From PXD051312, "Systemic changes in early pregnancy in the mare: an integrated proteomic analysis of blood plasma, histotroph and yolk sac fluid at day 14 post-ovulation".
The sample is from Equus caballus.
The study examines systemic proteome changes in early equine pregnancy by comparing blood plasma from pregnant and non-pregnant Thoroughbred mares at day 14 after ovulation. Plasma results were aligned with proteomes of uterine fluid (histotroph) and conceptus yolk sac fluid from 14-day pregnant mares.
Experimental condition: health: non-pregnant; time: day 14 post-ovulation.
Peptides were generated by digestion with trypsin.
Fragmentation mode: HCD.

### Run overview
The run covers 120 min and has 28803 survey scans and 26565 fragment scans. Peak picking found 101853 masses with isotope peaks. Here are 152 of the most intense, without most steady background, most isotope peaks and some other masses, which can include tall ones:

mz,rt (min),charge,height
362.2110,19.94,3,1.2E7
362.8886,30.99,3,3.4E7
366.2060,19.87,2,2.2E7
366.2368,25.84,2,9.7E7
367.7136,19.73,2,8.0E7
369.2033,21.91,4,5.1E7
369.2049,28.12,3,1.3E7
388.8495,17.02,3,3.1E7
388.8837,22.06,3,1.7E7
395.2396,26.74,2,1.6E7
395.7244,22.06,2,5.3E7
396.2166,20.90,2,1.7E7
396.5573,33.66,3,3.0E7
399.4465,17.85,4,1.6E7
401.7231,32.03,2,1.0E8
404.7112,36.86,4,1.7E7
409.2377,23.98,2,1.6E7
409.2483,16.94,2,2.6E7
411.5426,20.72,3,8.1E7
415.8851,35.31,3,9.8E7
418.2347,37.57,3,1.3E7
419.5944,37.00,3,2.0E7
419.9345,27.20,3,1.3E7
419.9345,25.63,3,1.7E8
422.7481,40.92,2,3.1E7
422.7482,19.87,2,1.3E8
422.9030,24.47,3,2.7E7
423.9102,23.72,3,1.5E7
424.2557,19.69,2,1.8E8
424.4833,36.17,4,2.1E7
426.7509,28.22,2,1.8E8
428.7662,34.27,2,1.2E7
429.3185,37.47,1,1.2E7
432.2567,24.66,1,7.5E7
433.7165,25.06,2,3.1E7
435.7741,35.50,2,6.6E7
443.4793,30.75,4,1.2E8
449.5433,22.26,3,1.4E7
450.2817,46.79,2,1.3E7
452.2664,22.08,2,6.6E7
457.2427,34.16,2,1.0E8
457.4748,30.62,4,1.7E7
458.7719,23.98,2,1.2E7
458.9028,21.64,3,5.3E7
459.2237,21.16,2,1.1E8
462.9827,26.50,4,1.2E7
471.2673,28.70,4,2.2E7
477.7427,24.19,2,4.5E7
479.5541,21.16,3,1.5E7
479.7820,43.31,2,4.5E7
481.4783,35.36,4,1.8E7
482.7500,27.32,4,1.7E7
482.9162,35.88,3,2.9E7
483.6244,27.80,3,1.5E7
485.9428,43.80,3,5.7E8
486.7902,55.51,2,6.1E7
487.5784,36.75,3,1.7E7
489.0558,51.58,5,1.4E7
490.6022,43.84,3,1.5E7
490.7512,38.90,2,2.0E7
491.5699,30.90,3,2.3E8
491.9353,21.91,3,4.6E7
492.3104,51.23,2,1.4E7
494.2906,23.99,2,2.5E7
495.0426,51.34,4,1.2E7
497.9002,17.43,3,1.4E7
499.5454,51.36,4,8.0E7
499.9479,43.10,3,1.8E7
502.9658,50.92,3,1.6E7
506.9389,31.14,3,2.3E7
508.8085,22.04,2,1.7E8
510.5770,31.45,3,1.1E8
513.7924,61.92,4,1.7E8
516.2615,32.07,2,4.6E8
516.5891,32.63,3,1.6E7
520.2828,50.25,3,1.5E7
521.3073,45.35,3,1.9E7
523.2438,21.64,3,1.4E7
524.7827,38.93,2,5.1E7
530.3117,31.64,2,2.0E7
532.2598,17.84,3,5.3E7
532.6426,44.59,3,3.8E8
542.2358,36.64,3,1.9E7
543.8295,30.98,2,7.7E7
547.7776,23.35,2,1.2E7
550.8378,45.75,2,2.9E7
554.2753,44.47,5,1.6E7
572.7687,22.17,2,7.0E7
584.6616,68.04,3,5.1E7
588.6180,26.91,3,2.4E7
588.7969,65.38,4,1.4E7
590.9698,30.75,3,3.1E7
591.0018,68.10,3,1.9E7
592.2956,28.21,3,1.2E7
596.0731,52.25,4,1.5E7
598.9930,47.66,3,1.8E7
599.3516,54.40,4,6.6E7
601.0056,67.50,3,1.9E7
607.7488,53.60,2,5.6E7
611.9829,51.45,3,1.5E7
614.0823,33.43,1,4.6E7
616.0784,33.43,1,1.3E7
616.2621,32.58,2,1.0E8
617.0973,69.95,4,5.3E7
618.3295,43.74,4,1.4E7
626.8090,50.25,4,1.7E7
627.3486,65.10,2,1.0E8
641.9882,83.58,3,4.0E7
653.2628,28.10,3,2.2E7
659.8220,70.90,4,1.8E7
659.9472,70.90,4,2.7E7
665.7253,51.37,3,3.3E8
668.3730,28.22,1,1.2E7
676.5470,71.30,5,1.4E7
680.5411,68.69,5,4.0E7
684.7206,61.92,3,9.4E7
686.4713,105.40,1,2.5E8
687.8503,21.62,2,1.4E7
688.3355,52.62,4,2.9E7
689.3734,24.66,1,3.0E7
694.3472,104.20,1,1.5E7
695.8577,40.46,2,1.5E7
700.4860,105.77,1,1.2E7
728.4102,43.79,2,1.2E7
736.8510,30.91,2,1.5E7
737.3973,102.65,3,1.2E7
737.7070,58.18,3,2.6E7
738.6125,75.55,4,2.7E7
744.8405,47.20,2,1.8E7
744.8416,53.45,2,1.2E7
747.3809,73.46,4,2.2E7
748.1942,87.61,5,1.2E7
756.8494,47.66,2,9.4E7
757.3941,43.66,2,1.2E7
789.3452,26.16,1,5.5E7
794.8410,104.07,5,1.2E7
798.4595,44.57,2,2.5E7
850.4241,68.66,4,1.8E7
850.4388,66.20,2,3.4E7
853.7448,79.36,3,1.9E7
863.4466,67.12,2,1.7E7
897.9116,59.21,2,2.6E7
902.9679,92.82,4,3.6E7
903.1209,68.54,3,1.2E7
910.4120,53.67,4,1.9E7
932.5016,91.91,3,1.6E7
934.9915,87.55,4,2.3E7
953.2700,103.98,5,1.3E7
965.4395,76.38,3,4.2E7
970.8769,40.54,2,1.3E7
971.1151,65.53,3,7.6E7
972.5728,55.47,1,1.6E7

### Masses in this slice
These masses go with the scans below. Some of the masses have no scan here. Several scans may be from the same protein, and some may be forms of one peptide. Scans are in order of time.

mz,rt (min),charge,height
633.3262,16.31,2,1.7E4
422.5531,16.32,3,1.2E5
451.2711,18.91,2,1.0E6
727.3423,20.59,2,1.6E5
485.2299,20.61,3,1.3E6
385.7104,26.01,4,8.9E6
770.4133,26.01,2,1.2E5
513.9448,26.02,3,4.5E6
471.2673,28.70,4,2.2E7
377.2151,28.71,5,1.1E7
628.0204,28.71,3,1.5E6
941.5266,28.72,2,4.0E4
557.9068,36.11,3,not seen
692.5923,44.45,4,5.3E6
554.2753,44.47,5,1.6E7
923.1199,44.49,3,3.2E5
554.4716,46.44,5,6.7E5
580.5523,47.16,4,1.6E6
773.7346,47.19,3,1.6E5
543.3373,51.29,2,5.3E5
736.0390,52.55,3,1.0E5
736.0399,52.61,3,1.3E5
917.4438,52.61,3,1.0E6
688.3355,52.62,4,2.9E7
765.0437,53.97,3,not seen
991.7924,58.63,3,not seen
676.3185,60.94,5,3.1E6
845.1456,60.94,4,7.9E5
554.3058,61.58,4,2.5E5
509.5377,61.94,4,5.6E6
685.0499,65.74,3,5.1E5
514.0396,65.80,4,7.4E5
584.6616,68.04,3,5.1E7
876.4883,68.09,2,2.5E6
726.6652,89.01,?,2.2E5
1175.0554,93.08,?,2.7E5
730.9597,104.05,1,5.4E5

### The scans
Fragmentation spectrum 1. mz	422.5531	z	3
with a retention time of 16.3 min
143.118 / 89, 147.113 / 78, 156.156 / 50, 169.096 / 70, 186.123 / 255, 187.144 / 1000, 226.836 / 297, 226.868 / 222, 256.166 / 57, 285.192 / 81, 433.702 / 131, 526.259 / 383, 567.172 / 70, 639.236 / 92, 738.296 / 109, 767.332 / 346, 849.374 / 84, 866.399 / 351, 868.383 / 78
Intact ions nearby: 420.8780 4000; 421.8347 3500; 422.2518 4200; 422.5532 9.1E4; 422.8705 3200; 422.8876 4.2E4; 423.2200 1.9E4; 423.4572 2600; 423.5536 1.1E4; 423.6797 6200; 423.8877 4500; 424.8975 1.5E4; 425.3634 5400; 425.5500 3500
Marked peaks: 147.113 is y1 | 767.332 is y6 | 866.399 is y7 | 433.702 is y7^2 | 526.259 is y9^2 | 849.374 is y7-NH3 | 187.144 is a2 | 186.123 is internal GK | 285.192 is internal GKV
Candidates, best first:
1) TLGKVGSRC[Carbamidomethyl]C[Carbamidomethyl]K | 90%

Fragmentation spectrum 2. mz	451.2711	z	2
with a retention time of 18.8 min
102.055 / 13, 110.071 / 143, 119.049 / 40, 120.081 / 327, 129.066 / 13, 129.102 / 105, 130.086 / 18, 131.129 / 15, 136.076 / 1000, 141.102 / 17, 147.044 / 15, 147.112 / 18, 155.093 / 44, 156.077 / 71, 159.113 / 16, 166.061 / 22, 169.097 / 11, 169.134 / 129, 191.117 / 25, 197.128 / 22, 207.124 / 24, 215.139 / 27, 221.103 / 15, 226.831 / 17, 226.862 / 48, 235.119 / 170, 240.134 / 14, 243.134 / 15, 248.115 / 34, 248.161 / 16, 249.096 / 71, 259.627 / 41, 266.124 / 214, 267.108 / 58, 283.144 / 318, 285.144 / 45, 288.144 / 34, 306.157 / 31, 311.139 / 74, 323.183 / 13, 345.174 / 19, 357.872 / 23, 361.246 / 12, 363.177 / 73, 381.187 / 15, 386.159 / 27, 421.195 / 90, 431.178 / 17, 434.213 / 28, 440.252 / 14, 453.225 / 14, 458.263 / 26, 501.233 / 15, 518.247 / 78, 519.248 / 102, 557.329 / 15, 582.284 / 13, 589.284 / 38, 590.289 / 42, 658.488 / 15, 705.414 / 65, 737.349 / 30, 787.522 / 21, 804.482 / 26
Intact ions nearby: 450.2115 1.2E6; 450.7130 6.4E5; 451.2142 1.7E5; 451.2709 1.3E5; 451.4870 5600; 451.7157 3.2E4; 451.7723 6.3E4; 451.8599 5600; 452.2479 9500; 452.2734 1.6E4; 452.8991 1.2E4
Marked peaks: 147.112 is y1 | 248.161 is y2 | 361.246 is y3 | 705.414 is y6 | 804.482 is y7 | 197.128 is b2 | 129.102 is y1-H2O | 130.086 is y1-NH3 | 169.134 is a2 | 102.055 is imm E
Candidates, best first:
1) PVSEKITK | 65%

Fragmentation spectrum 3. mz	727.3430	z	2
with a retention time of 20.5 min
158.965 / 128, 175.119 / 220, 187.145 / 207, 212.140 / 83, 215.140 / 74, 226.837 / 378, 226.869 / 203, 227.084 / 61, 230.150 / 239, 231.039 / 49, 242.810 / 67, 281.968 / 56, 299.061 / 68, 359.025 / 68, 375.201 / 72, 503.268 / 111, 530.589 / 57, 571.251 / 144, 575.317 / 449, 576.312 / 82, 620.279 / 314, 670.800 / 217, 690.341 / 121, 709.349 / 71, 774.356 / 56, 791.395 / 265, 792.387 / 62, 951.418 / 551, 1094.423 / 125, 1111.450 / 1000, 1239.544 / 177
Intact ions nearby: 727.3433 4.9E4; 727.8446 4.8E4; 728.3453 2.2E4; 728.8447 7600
Marked peaks: 175.119 is y1 | 375.201 is y3 | 575.317 is y5 | 690.341 is y6 | 791.395 is y7 | 951.418 is y8 | 1111.450 is y9 | 1239.544 is y10 | 620.279 is y10^2 | 670.800 is y11^2 | 215.140 is b2 | 503.268 is b4 | 774.356 is y7-NH3 | 1094.423 is y9-NH3 | 187.145 is a2 | 212.140 is internal TK-H2O | 230.150 is internal TK
Candidates, best first:
1) ITKC[Carbamidomethyl]C[Carbamidomethyl]TDSLAER | 99%

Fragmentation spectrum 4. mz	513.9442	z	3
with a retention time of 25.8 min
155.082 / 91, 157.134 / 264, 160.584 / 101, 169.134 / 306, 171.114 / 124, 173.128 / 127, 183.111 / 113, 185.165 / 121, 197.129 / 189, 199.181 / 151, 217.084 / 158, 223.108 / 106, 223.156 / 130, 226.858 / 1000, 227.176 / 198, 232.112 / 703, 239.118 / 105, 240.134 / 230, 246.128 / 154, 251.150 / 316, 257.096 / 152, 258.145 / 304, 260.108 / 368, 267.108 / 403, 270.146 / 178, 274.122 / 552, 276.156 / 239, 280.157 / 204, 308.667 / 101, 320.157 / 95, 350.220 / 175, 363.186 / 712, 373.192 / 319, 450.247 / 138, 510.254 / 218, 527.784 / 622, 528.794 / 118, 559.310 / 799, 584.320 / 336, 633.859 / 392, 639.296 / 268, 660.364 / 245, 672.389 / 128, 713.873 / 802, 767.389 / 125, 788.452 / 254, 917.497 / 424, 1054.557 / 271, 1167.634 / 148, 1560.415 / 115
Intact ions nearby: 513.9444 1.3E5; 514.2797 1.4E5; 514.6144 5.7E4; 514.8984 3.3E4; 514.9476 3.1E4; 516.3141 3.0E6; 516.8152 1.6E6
Marked peaks: 276.156 is y2 | 363.186 is y3 | 559.310 is y5 | 280.157 is y5^2 | 660.364 is y6 | 788.452 is y7 | 917.497 is y8 | 1054.557 is y9 | 527.784 is y9^2 | 1167.634 is y10 | 584.320 is y10^2 | 633.859 is y11^2 | 713.873 is y12^2 | 274.122 is b2 | 373.192 is b3 | 258.145 is y2-H2O | 450.247 is y8-H2O^2 | 246.128 is a2 | 169.134 is internal PV-CO | 197.129 is internal PV | 217.084 is internal SE | 223.156 is internal LH-CO | 232.112 is internal C[Carbamidomethyl]V-CO | 251.150 is internal LH | 260.108 is internal C[Carbamidomethyl]V | 267.108 is internal HE | 350.220 is internal VLH | 510.254 is internal C[Carbamidomethyl]VLH
Candidates, best first:
1) LC[Carbamidomethyl]VLHEKTPVSEK | 99%

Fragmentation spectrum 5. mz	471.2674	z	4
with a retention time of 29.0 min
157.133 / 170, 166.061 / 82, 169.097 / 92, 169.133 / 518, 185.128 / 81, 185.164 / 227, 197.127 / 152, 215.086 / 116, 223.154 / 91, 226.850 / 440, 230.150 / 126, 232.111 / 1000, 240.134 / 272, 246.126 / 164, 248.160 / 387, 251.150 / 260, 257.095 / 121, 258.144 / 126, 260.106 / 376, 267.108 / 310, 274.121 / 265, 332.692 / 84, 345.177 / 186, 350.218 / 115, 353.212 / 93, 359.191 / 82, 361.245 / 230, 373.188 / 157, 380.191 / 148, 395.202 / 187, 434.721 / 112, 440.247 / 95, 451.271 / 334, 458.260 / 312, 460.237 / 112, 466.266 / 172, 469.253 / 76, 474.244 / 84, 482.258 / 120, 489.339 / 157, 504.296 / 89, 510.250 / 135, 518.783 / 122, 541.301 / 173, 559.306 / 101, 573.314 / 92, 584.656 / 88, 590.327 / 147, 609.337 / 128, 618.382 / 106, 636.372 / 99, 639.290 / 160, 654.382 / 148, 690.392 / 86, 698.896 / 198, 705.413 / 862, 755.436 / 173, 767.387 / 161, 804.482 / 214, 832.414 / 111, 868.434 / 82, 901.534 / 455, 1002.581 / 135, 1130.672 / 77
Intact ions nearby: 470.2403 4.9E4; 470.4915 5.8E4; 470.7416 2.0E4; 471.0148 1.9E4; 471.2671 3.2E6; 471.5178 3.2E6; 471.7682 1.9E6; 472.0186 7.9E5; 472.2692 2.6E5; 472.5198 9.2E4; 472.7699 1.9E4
Compared with scan 4, this peptide measures about 342.23 Da heavier. The peaks in common include that scan's b2 and b3. Shifted by that mass, divided by the ion's charge: that scan's y2 to 618.382 (y5 here), y3 to 705.413 (y6 here), y5 to 901.534 (y8 here), y5^2 to 451.271 (y8^2 here), y6 to 1002.581 (y9 here).
Marked peaks: 248.160 is y2 | 361.245 is y3 | 489.339 is y4 | 618.382 is y5 | 705.413 is y6 | 353.212 is y6^2 | 804.482 is y7 | 901.534 is y8 | 451.271 is y8^2 | 1002.581 is y9 | 1130.672 is y10 | 698.896 is y12^2 | 466.266 is y12^3 | 755.436 is y13^2 | 590.327 is y15^3 | 274.121 is b2 | 373.188 is b3 | 230.150 is y2-H2O | 482.258 is b8-H2O^2 | 246.126 is a2 | 345.177 is internal SEK | 350.218 is internal VLH | 359.191 is internal EKT | 380.191 is internal LHE | 395.202 is internal HEK | 458.260 is internal SEKI | 510.250 is internal C[Carbamidomethyl]VLH | 541.301 is internal PVSEK | 654.382 is internal PVSEKI
Candidates, best first:
1) LC[Carbamidomethyl]VLHEKTPVSEKITK | 99%

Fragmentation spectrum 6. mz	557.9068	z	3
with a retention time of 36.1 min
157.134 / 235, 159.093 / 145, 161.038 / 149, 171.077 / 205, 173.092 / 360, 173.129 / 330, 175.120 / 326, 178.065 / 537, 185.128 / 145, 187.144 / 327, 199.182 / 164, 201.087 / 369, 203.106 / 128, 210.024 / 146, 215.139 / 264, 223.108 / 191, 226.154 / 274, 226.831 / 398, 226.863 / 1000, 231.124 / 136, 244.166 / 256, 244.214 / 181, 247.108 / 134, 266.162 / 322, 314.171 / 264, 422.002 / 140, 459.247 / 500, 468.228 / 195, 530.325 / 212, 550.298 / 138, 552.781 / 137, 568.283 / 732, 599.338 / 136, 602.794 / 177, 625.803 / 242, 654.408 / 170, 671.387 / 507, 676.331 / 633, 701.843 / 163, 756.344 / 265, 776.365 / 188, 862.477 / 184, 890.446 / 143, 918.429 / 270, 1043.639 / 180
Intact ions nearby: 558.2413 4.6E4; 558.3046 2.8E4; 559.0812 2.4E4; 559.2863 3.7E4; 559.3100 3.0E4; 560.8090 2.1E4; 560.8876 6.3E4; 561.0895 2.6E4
Marked peaks: 468.228 is y7^2 | 568.283 is y9^2 | 625.803 is y10^2 | 676.331 is y11^2 | 756.344 is y12^2 | 918.429 is y7-NH3
Candidates, best first:
1) C[Carbamidomethyl]C[Carbamidomethyl]TDSLAERRPC[Carbamidomethyl]F | 90%

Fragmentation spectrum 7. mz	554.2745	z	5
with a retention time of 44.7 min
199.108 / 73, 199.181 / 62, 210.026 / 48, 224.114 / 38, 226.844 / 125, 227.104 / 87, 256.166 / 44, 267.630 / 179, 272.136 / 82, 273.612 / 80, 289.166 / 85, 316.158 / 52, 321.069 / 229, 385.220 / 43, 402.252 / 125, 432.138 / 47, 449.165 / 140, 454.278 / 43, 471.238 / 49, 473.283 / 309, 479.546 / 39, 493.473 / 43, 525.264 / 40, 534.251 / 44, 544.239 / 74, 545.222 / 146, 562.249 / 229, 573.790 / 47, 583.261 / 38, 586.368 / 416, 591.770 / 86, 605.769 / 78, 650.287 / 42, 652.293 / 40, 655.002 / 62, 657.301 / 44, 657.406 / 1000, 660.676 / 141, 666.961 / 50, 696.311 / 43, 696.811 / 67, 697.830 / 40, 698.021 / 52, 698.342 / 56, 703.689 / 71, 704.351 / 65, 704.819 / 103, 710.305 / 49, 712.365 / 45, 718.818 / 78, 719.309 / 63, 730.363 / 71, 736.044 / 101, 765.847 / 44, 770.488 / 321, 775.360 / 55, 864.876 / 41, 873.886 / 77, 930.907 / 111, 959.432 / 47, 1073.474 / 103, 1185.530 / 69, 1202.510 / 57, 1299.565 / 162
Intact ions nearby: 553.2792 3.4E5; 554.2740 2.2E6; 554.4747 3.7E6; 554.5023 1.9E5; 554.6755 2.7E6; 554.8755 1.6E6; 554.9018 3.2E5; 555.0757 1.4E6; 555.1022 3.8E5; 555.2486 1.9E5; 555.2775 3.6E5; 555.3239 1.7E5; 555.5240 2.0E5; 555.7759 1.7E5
Marked peaks: 289.166 is y2 | 473.283 is y4 | 586.368 is y5 | 657.406 is y6 | 770.488 is y7 | 454.278 is y8^2 | 660.676 is y17^3 | 703.689 is y18^3 | 736.044 is y19^3 | 321.069 is b2 | 449.165 is b3 | 562.249 is b4 | 765.847 is b12^2 | 873.886 is b14^2 | 930.907 is b15^2 | 272.136 is y2-NH3 | 385.220 is y3-NH3 | 432.138 is b3-NH3 | 544.239 is b4-H2O | 545.222 is b4-NH3 | 864.876 is b14-H2O^2 | 534.251 is a4 | 199.108 is internal PE-CO | 227.104 is internal PE | 256.166 is internal ALA | 712.365 is internal PESERL
Candidates, best first:
1) C[Carbamidomethyl]C[Carbamidomethyl]KLPESERLPC[Carbamidomethyl]SENHLALALNR | 99%

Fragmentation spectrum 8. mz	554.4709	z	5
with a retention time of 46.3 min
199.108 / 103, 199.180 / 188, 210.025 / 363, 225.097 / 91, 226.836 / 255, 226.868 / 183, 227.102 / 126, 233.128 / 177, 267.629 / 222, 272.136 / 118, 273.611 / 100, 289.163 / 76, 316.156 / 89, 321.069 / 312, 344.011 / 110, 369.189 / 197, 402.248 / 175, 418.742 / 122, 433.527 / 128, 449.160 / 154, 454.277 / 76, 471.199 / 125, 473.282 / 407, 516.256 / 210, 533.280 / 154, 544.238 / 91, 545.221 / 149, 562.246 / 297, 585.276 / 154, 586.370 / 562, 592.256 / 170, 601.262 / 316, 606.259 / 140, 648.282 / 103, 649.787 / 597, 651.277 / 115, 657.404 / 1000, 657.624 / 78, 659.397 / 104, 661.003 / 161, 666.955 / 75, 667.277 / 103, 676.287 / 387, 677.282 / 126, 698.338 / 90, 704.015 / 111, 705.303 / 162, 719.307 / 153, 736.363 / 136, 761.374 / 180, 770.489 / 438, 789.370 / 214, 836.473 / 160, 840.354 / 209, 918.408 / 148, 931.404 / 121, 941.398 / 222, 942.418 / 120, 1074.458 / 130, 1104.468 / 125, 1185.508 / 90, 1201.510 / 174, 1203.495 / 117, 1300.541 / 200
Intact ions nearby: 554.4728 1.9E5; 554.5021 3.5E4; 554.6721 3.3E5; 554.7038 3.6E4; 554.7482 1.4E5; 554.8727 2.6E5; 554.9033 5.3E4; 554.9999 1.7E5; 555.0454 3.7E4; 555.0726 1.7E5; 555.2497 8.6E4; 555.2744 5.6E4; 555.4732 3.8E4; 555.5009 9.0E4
Against scan 7, this peptide measures about 0.98 Da heavier. Recurring here: that scan's b3, b4, y2, y4, y5, y6, y7 and y8^2. Shifted by that mass, divided by the ion's charge: scan 7's b15^2 to 931.404, y17^3 to 661.003, y18^3 to 704.015, y19^3 to 736.363.
Marked peaks: 289.163 is y2 | 402.248 is y3 | 473.282 is y4 | 586.370 is y5 | 657.404 is y6 | 770.489 is y7 | 454.277 is y8^2 | 661.003 is y17^3 | 704.015 is y18^3 | 736.363 is y19^3 | 321.069 is b2 | 449.160 is b3 | 562.246 is b4 | 931.404 is b15^2 | 666.955 is b16^3 | 272.136 is y2-NH3 | 544.238 is b4-H2O | 545.221 is b4-NH3
Candidates, best first:
1) C[Carbamidomethyl]C[Carbamidomethyl]KLPESERLPC[Carbamidomethyl]SEN[Deamidated]HLALALNR | 80%

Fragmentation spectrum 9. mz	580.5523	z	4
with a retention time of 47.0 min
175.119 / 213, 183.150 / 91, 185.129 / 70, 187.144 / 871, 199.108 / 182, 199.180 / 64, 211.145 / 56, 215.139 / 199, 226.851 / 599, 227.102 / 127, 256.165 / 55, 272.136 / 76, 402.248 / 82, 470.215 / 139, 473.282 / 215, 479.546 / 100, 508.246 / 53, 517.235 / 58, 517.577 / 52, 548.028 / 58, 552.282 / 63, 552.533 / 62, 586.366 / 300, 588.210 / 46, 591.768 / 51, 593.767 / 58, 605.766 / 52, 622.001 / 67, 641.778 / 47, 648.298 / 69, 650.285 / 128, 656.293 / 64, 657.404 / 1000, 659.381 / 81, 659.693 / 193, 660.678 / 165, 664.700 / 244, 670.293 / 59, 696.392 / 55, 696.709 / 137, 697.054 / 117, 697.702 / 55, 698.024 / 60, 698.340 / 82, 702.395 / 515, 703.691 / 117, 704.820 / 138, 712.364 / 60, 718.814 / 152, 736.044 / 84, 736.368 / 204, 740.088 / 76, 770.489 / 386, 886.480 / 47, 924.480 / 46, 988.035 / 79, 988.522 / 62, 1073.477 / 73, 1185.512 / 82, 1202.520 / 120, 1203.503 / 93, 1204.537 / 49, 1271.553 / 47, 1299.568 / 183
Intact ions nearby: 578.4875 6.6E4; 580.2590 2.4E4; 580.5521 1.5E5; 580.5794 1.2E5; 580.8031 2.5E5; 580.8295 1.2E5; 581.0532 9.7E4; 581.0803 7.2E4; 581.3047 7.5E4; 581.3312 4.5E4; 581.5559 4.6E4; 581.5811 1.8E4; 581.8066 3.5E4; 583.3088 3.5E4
Against scan 7, this peptide measures about 448.16 Da lighter. The peaks in common include scan 7's y4, y5, y6, y7, y17^3, y18^3 and y19^3.
Marked peaks: 175.119 is y1 | 402.248 is y3 | 473.282 is y4 | 586.366 is y5 | 657.404 is y6 | 770.489 is y7 | 660.678 is y17^3 | 703.691 is y18^3 | 736.044 is y19^3 | 552.282 is y19^4 | 211.145 is b2 | 712.364 is b6 | 517.235 is b13^3 | 272.136 is y2-NH3 | 183.150 is a2 | 256.165 is internal ALA | 588.210 is internal PC[Carbamidomethyl]SEN | 552.533 is y19^4 isotope
Candidates, best first:
1) LPESERLPC[Carbamidomethyl]SENHLALALNR | 99%

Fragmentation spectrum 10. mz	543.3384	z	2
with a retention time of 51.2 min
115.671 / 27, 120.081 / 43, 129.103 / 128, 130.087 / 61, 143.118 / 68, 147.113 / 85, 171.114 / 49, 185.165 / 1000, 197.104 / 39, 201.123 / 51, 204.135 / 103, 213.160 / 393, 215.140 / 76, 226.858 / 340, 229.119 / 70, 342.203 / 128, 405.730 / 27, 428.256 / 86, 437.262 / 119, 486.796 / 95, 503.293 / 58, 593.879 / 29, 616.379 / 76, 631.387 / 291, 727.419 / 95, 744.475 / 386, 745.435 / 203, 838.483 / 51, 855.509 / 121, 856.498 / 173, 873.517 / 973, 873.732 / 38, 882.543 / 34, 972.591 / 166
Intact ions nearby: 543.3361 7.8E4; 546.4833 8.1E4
Marked peaks: 147.113 is y1 | 204.135 is y2 | 631.387 is y6 | 744.475 is y7 | 873.517 is y8 | 437.262 is y8^2 | 972.591 is y9 | 486.796 is y9^2 | 213.160 is b2 | 342.203 is b3 | 882.543 is b8 | 129.103 is y1-H2O | 130.087 is y1-NH3 | 855.509 is y8-H2O | 856.498 is y8-NH3 | 428.256 is y8-H2O^2 | 185.165 is a2 | 143.118 is internal IG-CO | 171.114 is internal IG | 201.123 is internal VE-CO | 215.140 is internal TL | 229.119 is internal VE
Candidates, best first:
1) LVEIGRTLGK | 99%

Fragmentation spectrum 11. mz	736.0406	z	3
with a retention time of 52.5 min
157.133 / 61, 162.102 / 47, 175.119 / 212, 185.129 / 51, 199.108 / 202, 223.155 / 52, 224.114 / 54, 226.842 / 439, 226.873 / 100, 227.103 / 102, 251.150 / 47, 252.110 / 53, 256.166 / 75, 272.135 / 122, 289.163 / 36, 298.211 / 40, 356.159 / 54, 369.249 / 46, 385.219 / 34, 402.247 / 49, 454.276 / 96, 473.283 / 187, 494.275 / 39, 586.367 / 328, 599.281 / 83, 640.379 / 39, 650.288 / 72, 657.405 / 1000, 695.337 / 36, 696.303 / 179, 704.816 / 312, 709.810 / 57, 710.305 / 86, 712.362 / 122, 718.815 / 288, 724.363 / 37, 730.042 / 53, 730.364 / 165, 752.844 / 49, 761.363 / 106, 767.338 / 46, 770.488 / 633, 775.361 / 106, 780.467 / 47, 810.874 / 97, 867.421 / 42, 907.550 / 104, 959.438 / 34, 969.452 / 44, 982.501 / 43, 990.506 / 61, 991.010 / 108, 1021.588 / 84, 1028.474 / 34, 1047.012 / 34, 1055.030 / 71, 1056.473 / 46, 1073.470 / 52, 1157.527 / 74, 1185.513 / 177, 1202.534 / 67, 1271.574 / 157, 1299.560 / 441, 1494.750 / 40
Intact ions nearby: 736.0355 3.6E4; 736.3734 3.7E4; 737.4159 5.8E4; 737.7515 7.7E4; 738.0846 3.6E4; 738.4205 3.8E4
Compared with scan 9, this peptide measures about 113.08 Da lighter. Recurring here: that scan's y1, y3, y4, y5, y6 and y7. Moved by the same mass: that scan's b6 to 599.281 (b5 here).
Marked peaks: 175.119 is y1 | 289.163 is y2 | 402.247 is y3 | 473.283 is y4 | 586.367 is y5 | 657.405 is y6 | 770.488 is y7 | 907.550 is y8 | 454.276 is y8^2 | 1021.588 is y9 | 1494.750 is y13 | 990.506 is y17^2 | 1055.030 is y18^2 | 227.103 is b2 | 599.281 is b5 | 712.362 is b6 | 969.452 is b8 | 1056.473 is b9 | 1185.513 is b10 | 1299.560 is b11 | 650.288 is b11^2 | 718.815 is b12^2 | 775.361 is b13^2 | 810.874 is b14^2 | 867.421 is b15^2 | 272.135 is y2-NH3 | 385.219 is y3-NH3 | 640.379 is y6-NH3 | 695.337 is b6-NH3 | 709.810 is b12-H2O^2 | 710.305 is b12-NH3^2 | 199.108 is a2 | 1157.527 is a10 | 1271.574 is a11 | 730.042 is prec-H2O^3 | 730.364 is prec-NH3^3 | 157.133 is internal LA-CO | 185.129 is internal LA | 223.155 is internal HL-CO | 224.114 is internal NH-CO | 251.150 is internal HL | 252.110 is internal NH | 256.166 is internal ALA | 298.211 is internal LAL | 369.249 is internal LALA | 991.010 is y17^2 isotope
Candidates, best first:
1) PESERLPC[Carbamidomethyl]SENHLALALNR | 99%

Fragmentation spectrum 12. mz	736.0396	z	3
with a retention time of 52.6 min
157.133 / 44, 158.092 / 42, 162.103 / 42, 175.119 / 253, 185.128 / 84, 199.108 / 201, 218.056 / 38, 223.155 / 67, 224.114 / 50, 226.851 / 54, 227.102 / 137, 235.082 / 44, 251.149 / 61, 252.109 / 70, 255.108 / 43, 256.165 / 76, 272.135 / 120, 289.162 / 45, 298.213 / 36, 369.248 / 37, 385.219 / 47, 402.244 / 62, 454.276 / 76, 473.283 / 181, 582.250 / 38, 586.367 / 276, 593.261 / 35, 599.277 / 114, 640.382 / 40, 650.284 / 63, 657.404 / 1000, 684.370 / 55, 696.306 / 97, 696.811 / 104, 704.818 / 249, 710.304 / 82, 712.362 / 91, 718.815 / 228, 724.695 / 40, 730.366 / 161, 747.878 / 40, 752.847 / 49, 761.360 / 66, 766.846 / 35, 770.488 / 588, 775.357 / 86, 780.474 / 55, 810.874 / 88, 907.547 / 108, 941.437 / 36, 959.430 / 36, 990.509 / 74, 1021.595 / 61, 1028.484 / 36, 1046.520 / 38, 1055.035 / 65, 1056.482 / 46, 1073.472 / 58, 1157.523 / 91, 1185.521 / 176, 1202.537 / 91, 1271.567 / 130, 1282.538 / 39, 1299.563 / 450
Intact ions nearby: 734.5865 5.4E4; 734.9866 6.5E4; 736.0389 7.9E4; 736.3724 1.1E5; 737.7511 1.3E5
The same precursor as scan 11 and at about the same time. The peaks in common include that scan's y5, y6, y7, y8, y8^2, y9, y17^2 and y18^2.
Marked peaks: 175.119 is y1 | 289.162 is y2 | 402.244 is y3 | 473.283 is y4 | 586.367 is y5 | 657.404 is y6 | 770.488 is y7 | 907.547 is y8 | 454.276 is y8^2 | 1021.595 is y9 | 747.878 is y13^2 | 990.509 is y17^2 | 1055.035 is y18^2 | 227.102 is b2 | 599.277 is b5 | 712.362 is b6 | 1056.482 is b9 | 1185.521 is b10 | 593.261 is b10^2 | 1299.563 is b11 | 650.284 is b11^2 | 718.815 is b12^2 | 775.357 is b13^2 | 810.874 is b14^2 | 158.092 is y1-NH3 | 272.135 is y2-NH3 | 385.219 is y3-NH3 | 640.382 is y6-NH3 | 1046.520 is y18-NH3^2 | 582.250 is b5-NH3 | 1282.538 is b11-NH3 | 710.304 is b12-NH3^2 | 766.846 is b13-NH3^2 | 199.108 is a2 | 684.370 is a6 | 1028.484 is a9 | 1157.523 is a10 | 1271.567 is a11 | 730.366 is prec-NH3^3 | 157.133 is internal LA-CO | 185.128 is internal LA | 223.155 is internal HL-CO | 224.114 is internal NH-CO | 251.149 is internal HL | 252.109 is internal NH | 256.165 is internal ALA | 298.213 is internal LAL | 369.248 is internal LALA
Candidates, best first:
1) PESERLPC[Carbamidomethyl]SENHLALALNR | 99%

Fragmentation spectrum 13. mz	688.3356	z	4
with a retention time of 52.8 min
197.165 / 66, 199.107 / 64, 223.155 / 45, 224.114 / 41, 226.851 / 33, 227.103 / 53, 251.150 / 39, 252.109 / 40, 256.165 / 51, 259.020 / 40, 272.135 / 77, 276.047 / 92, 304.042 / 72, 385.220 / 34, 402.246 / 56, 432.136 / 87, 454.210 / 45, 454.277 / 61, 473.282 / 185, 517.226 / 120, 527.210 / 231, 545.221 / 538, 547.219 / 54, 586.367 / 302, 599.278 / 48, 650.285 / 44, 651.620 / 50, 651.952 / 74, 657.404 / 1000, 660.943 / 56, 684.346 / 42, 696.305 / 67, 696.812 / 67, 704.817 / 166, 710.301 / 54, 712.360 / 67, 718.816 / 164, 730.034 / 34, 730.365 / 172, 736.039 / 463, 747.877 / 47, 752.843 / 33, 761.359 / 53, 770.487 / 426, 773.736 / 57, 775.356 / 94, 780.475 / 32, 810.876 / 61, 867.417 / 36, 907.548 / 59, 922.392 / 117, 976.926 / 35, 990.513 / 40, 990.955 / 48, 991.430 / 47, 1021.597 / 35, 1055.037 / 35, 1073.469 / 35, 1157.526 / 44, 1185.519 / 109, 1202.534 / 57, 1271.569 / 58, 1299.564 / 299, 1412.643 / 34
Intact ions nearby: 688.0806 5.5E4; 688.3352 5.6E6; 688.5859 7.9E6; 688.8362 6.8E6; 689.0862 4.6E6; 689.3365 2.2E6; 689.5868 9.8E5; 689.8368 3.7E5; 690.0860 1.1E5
Compared with scan 7, the neutral mass is about 17.02 Da lighter. The peaks in common include scan 7's y4, y5, y6, y7, y8^2 and y19^3. Moved by the same mass, divided by the ion's charge: that scan's b2 to 304.042, b3 to 432.136, b4 to 545.221, b15^2 to 922.392.
Marked peaks: 402.246 is y3 | 473.282 is y4 | 586.367 is y5 | 657.404 is y6 | 770.487 is y7 | 907.548 is y8 | 454.277 is y8^2 | 1021.597 is y9 | 747.877 is y13^2 | 990.513 is y17^2 | 1055.037 is y18^2 | 736.039 is y19^3 | 773.736 is y20^3 | 304.042 is b2 | 432.136 is b3 | 545.221 is b4 | 922.392 is b15^2 | 660.943 is b16^3 | 272.135 is y2-NH3 | 385.220 is y3-NH3 | 527.210 is b4-H2O | 276.047 is a2 | 517.226 is a4 | 199.107 is internal PE-CO | 223.155 is internal HL-CO | 224.114 is internal NH-CO | 227.103 is internal PE | 251.150 is internal HL | 252.109 is internal NH | 256.165 is internal ALA | 599.278 is internal PESER | 712.360 is internal PESERL
Candidates, best first:
1) C[Pyro-carbamidomethyl]C[Carbamidomethyl]KLPESERLPC[Carbamidomethyl]SENHLALALNR | 90%

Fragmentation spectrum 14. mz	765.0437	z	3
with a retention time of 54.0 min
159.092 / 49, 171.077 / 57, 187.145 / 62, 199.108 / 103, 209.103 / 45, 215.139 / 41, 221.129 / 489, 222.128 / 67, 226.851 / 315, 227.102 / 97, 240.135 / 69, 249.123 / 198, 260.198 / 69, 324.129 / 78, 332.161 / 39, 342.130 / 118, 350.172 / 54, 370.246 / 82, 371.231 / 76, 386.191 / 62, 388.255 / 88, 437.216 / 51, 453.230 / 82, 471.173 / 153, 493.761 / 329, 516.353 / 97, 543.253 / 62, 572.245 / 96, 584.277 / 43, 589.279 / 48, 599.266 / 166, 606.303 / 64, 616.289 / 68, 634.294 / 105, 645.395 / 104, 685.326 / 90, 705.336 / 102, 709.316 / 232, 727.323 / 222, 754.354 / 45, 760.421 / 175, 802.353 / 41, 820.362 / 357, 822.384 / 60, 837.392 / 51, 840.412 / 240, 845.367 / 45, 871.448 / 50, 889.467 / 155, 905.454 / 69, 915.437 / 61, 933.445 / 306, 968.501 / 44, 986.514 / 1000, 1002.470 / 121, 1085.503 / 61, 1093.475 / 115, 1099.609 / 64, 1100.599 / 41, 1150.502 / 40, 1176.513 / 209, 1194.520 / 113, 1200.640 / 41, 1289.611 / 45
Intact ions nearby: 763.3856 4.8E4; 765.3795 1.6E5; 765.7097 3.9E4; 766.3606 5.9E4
Marked peaks: 260.198 is y2 | 388.255 is y3 | 516.353 is y4 | 645.395 is y5 | 760.421 is y6 | 889.467 is y7 | 986.514 is y8 | 493.761 is y8^2 | 1099.609 is y9 | 1200.640 is y10 | 249.123 is b2 | 350.172 is b3 | 634.294 is b5 | 705.336 is b6 | 820.362 is b7 | 933.445 is b8 | 1093.475 is b9 | 1194.520 is b10 | 370.246 is y3-H2O | 371.231 is y3-NH3 | 871.448 is y7-H2O | 968.501 is y8-H2O | 332.161 is b3-H2O | 616.289 is b5-H2O | 802.353 is b7-H2O | 915.437 is b8-H2O | 1176.513 is b10-H2O | 1289.611 is b11-H2O | 221.129 is a2 | 606.303 is a5 | 905.454 is a8 | 187.145 is internal TL-CO | 199.108 is internal PE-CO | 209.103 is internal HA | 215.139 is internal TL | 227.102 is internal PE | 324.129 is internal HAD | 342.130 is internal PED | 437.216 is internal HADI | 471.173 is internal PEDE | 599.266 is internal PEDEK | 727.323 is internal PEDEKQ
Candidates, best first:
1) TFTFHADIC[Carbamidomethyl]TLPEDEKQIK | 99%

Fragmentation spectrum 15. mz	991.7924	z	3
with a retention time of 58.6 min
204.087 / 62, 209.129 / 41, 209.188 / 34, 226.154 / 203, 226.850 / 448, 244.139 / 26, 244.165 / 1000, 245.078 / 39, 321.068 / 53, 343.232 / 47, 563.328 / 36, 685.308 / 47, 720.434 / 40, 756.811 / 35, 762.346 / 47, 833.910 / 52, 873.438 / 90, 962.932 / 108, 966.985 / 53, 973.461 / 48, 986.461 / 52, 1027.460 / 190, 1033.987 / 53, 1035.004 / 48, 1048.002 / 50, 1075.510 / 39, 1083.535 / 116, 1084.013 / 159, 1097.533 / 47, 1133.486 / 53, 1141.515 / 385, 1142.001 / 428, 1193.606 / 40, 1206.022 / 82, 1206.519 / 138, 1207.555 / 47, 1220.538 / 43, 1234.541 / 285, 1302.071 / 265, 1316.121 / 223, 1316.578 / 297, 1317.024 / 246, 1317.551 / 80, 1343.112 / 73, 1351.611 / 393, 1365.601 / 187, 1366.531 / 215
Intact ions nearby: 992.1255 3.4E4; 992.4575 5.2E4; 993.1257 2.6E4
Marked peaks: 244.165 is y2 | 343.232 is y3 | 563.328 is y5 | 1083.535 is y18^2 | 321.068 is b2 | 962.932 is b16^2 | 1027.460 is b17^2 | 1141.515 is b19^2 | 1206.022 is b20^2 | 1234.541 is b21^2 | 1365.601 is b23^2 | 226.154 is y2-H2O | 1206.519 is b20^2 isotope
Candidates, best first:
1) C[Carbamidomethyl]C[Carbamidomethyl]TDSLAERRPC[Carbamidomethyl]FSALELDEGYVPK | 90%

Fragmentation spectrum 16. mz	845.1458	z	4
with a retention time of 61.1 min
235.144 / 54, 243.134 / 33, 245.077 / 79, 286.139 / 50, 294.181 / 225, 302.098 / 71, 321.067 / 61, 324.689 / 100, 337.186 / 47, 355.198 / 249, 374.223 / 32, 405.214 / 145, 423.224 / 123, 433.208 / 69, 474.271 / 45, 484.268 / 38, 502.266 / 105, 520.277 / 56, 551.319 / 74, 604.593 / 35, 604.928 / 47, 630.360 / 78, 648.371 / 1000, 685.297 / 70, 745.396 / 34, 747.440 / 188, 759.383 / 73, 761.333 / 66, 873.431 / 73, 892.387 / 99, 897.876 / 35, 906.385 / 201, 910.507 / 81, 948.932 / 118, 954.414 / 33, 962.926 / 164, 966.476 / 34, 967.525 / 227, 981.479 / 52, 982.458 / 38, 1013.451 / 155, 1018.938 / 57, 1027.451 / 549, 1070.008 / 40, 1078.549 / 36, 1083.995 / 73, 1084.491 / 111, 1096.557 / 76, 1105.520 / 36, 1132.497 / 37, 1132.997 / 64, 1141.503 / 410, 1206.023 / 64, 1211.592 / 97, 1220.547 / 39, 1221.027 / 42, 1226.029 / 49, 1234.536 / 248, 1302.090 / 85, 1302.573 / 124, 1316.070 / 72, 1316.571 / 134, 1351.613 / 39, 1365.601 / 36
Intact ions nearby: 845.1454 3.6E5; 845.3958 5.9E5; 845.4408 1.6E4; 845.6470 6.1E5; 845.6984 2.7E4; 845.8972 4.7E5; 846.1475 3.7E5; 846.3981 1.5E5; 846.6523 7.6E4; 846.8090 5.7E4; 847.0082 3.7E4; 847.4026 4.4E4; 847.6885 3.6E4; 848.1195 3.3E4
Compared with scan 15, this peptide measures about 404.20 Da heavier. The peaks in common include scan 15's b2, b16^2, b17^2, b19^2, b20^2, b21^2 and b23^2. Shifted by that mass: that scan's y2 to 648.371 (y5 here), y3 to 747.440 (y6 here), y5 to 967.525 (y8 here).
Marked peaks: 294.181 is y2 | 423.224 is y3 | 551.319 is y4 | 648.371 is y5 | 324.689 is y5^2 | 747.440 is y6 | 374.223 is y6^2 | 910.507 is y7 | 967.525 is y8 | 484.268 is y8^2 | 1096.557 is y9 | 1211.592 is y10 | 321.067 is b2 | 906.385 is b15^2 | 604.593 is b15^3 | 962.926 is b16^2 | 1027.451 is b17^2 | 685.297 is b17^3 | 1083.995 is b18^2 | 1141.503 is b19^2 | 761.333 is b19^3 | 1206.023 is b20^2 | 1234.536 is b21^2 | 1316.070 is b22^2 | 1365.601 is b23^2 | 405.214 is y3-H2O | 630.360 is y5-H2O | 1078.549 is y9-H2O | 897.876 is b15-NH3^2 | 954.414 is b16-NH3^2 | 1018.938 is b17-NH3^2 | 1132.497 is b19-H2O^2 | 1132.997 is b19-NH3^2 | 1226.029 is b21-NH3^2 | 243.134 is internal LE | 245.077 is internal DE | 302.098 is internal DEG | 337.186 is internal PKE-H2O | 355.198 is internal PKE | 502.266 is internal PKEF | 604.928 is b15^3 isotope | 1084.491 is b18^2 isotope | 1316.571 is b22^2 isotope
Candidates, best first:
1) C[Carbamidomethyl]C[Carbamidomethyl]TDSLAERRPC[Carbamidomethyl]FSALELDEGYVPKEFK | 90%

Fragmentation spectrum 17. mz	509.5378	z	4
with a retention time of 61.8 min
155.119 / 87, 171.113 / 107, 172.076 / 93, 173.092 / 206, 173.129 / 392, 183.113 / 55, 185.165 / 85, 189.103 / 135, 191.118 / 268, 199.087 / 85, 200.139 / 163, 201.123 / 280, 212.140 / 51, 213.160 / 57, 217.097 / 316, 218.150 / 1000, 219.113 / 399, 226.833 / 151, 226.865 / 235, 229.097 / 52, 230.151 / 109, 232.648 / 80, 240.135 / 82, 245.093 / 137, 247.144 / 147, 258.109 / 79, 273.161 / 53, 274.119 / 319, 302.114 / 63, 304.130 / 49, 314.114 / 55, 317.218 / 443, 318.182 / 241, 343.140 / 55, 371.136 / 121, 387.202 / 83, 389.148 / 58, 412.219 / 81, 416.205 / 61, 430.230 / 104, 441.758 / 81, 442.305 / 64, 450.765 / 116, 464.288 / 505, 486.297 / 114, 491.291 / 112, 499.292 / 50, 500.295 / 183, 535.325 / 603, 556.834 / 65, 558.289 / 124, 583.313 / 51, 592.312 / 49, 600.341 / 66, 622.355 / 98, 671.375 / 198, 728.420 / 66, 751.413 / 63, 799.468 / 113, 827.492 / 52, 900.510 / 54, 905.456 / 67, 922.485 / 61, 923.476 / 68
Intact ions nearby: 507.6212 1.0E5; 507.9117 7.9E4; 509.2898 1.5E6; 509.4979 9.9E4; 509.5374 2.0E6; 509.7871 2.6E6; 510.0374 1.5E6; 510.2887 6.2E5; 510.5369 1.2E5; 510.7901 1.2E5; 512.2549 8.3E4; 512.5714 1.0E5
Marked peaks: 218.150 is y2 | 317.218 is y3 | 464.288 is y4 | 232.648 is y4^2 | 535.325 is y5 | 622.355 is y6 | 173.092 is b2 | 430.230 is b4 | 558.289 is b5 | 671.375 is b6 | 799.468 is b7 | 900.510 is b8 | 450.765 is b8^2 | 500.295 is b9^2 | 556.834 is b10^2 | 200.139 is y2-H2O | 201.123 is y2-NH3 | 751.413 is y7-H2O | 905.456 is y9-H2O | 412.219 is b4-H2O | 441.758 is b8-H2O^2 | 491.291 is b9-H2O^2 | 171.113 is internal LG | 185.165 is internal VL-CO | 191.118 is internal AF-CO | 212.140 is internal TK-H2O | 213.160 is internal VL | 217.097 is internal N[Ammonia-loss]F-CO | 219.113 is internal AF | 230.151 is internal TK | 245.093 is internal N[Ammonia-loss]F | 247.144 is internal FV | 258.109 is internal EQ | 302.114 is internal GN[Ammonia-loss]F | 318.182 is internal AFV | 389.148 is internal GN[Ammonia-loss]FS | 442.305 is internal LKTV
Candidates, best first:
1) ATKEQLKTVLGN[Ammonia-loss]FSAFVAK | 70%

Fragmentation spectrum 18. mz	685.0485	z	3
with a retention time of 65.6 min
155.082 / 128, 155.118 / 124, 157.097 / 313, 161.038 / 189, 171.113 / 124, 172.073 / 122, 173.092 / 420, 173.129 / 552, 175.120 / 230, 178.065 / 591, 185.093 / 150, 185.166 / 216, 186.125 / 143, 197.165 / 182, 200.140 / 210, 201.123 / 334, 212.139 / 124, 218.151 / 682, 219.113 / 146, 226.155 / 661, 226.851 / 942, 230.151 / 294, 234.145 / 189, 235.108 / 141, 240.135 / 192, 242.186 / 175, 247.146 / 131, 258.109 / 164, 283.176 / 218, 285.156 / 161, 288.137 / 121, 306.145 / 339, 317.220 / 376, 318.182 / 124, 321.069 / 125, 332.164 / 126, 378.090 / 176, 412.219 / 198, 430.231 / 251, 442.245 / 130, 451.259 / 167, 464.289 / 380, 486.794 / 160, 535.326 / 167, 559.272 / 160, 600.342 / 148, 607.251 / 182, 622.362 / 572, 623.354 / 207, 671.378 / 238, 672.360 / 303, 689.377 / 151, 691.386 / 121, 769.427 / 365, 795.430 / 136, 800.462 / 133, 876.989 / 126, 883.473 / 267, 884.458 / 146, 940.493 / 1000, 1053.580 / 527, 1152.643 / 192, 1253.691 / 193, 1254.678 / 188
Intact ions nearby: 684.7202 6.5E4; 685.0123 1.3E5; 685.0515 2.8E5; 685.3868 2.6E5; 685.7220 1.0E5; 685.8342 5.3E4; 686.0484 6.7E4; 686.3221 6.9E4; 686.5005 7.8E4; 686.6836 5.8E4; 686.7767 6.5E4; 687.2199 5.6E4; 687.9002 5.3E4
Marked peaks: 218.151 is y2 | 317.220 is y3 | 464.289 is y4 | 535.326 is y5 | 622.362 is y6 | 769.427 is y7 | 883.473 is y8 | 442.245 is y8^2 | 940.493 is y9 | 1053.580 is y10 | 1152.643 is y11 | 1253.691 is y12 | 691.386 is y13^2 | 876.989 is y16^2 | 173.092 is b2 | 430.231 is b4 | 559.272 is b5 | 672.360 is b6 | 800.462 is b7 | 451.259 is b8^2 | 795.430 is b15^2 | 200.140 is y2-H2O | 201.123 is y2-NH3 | 155.082 is b2-H2O | 283.176 is b3-H2O | 412.219 is b4-H2O | 171.113 is internal LG | 172.073 is internal GN | 212.139 is internal TK-H2O | 219.113 is internal AF | 230.151 is internal TK | 235.108 is internal FS | 242.186 is internal LK | 247.146 is internal FV | 285.156 is internal LGN | 288.137 is internal FSA-H2O | 306.145 is internal FSA | 318.182 is internal AFV
Candidates, best first:
1) ATKEQ[Deamidated]LKTVLGNFSAFVAK | 99%

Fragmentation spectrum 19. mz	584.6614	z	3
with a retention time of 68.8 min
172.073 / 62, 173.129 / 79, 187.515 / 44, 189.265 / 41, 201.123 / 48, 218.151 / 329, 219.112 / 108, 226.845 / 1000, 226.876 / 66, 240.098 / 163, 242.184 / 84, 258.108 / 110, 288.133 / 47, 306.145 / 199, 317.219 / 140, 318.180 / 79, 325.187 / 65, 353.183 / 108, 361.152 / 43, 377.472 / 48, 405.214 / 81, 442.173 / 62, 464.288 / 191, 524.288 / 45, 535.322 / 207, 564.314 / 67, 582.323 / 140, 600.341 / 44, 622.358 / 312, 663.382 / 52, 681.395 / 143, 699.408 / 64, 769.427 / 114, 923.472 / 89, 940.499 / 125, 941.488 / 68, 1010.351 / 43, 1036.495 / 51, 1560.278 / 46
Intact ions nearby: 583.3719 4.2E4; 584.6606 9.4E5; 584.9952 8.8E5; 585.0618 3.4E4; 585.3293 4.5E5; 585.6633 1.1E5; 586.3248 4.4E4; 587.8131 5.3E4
Compared with scan 18, this peptide measures about 301.16 Da lighter. Recurring here: that scan's y2, y3, y4, y5, y6, y7 and y9. Moved by the same mass: that scan's b5 to 258.108 (b2 here).
Marked peaks: 218.151 is y2 | 317.219 is y3 | 464.288 is y4 | 535.322 is y5 | 622.358 is y6 | 769.427 is y7 | 940.499 is y9 | 258.108 is b2 | 600.341 is b5 | 699.408 is b6 | 201.123 is y2-NH3 | 923.472 is y9-NH3 | 240.098 is b2-H2O | 353.183 is b3-H2O | 582.323 is b5-H2O | 681.395 is b6-H2O | 172.073 is internal GN | 219.112 is internal AF | 288.133 is internal FSA-H2O | 306.145 is internal FSA | 318.180 is internal AFV | 405.214 is internal SAFV
Candidates, best first:
1) EQLKTVLGNFSAFVAK | 99%

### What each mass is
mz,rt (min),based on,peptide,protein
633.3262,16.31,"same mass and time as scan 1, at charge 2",TLGKVGSRC[Carbamidomethyl]C[Carbamidomethyl]K,ALB
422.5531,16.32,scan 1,TLGKVGSRC[Carbamidomethyl]C[Carbamidomethyl]K,ALB
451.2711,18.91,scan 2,PVSEKITK (uncertain),"ALB, if the peptide is right"
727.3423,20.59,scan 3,ITKC[Carbamidomethyl]C[Carbamidomethyl]TDSLAER,ALB
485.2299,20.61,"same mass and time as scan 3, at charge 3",ITKC[Carbamidomethyl]C[Carbamidomethyl]TDSLAER,ALB
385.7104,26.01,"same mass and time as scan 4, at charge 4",LC[Carbamidomethyl]VLHEKTPVSEK,ALB
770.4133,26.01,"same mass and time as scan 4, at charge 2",LC[Carbamidomethyl]VLHEKTPVSEK,ALB
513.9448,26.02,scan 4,LC[Carbamidomethyl]VLHEKTPVSEK,ALB
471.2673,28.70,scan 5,LC[Carbamidomethyl]VLHEKTPVSEKITK,ALB
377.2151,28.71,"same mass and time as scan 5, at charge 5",LC[Carbamidomethyl]VLHEKTPVSEKITK,ALB
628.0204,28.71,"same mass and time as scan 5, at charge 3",LC[Carbamidomethyl]VLHEKTPVSEKITK,ALB
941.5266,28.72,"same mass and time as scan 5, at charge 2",LC[Carbamidomethyl]VLHEKTPVSEKITK,ALB
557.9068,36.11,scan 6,C[Carbamidomethyl]C[Carbamidomethyl]TDSLAERRPC[Carbamidomethyl]F,ALB
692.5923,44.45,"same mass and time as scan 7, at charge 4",C[Carbamidomethyl]C[Carbamidomethyl]KLPESERLPC[Carbamidomethyl]SENHLALALNR,ALB
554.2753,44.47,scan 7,C[Carbamidomethyl]C[Carbamidomethyl]KLPESERLPC[Carbamidomethyl]SENHLALALNR,ALB
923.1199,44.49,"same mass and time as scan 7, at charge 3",C[Carbamidomethyl]C[Carbamidomethyl]KLPESERLPC[Carbamidomethyl]SENHLALALNR,ALB
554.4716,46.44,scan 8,C[Carbamidomethyl]C[Carbamidomethyl]KLPESERLPC[Carbamidomethyl]SEN[Deamidated]HLALALNR (uncertain),"ALB, if the peptide is right"
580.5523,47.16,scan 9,LPESERLPC[Carbamidomethyl]SENHLALALNR,ALB
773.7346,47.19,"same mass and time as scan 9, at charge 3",LPESERLPC[Carbamidomethyl]SENHLALALNR,ALB
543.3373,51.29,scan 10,LVEIGRTLGK,ALB
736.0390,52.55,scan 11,PESERLPC[Carbamidomethyl]SENHLALALNR,ALB
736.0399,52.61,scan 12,PESERLPC[Carbamidomethyl]SENHLALALNR,ALB
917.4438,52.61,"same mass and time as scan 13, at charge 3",C[Pyro-carbamidomethyl]C[Carbamidomethyl]KLPESERLPC[Carbamidomethyl]SENHLALALNR,ALB
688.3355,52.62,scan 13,C[Pyro-carbamidomethyl]C[Carbamidomethyl]KLPESERLPC[Carbamidomethyl]SENHLALALNR,ALB
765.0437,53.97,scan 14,TFTFHADIC[Carbamidomethyl]TLPEDEKQIK,ALB
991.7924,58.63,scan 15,C[Carbamidomethyl]C[Carbamidomethyl]TDSLAERRPC[Carbamidomethyl]FSALELDEGYVPK,ALB
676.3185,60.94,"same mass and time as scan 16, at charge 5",C[Carbamidomethyl]C[Carbamidomethyl]TDSLAERRPC[Carbamidomethyl]FSALELDEGYVPKEFK,ALB
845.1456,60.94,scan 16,C[Carbamidomethyl]C[Carbamidomethyl]TDSLAERRPC[Carbamidomethyl]FSALELDEGYVPKEFK,ALB
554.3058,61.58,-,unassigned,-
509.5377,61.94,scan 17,ATKEQLKTVLGN[Ammonia-loss]FSAFVAK (uncertain),"ALB, if the peptide is right"
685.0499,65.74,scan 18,ATKEQ[Deamidated]LKTVLGNFSAFVAK,ALB
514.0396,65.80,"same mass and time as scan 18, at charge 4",ATKEQ[Deamidated]LKTVLGNFSAFVAK,ALB
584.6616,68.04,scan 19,EQLKTVLGNFSAFVAK,ALB
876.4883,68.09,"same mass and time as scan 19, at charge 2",EQLKTVLGNFSAFVAK,ALB
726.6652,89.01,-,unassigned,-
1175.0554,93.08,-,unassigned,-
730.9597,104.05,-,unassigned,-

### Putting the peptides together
- Scans 1, 3, 4, 5, 6, 7, 9, 10, 11, 12, 13, 14, 15, 16, 18 and 19: 14 peptides of Albumin (ALB, P35747). These scans cover residues 446-526, 529-547 and 562-580 of its 607 residues. Scans 2, 8 and 17 may belong here too.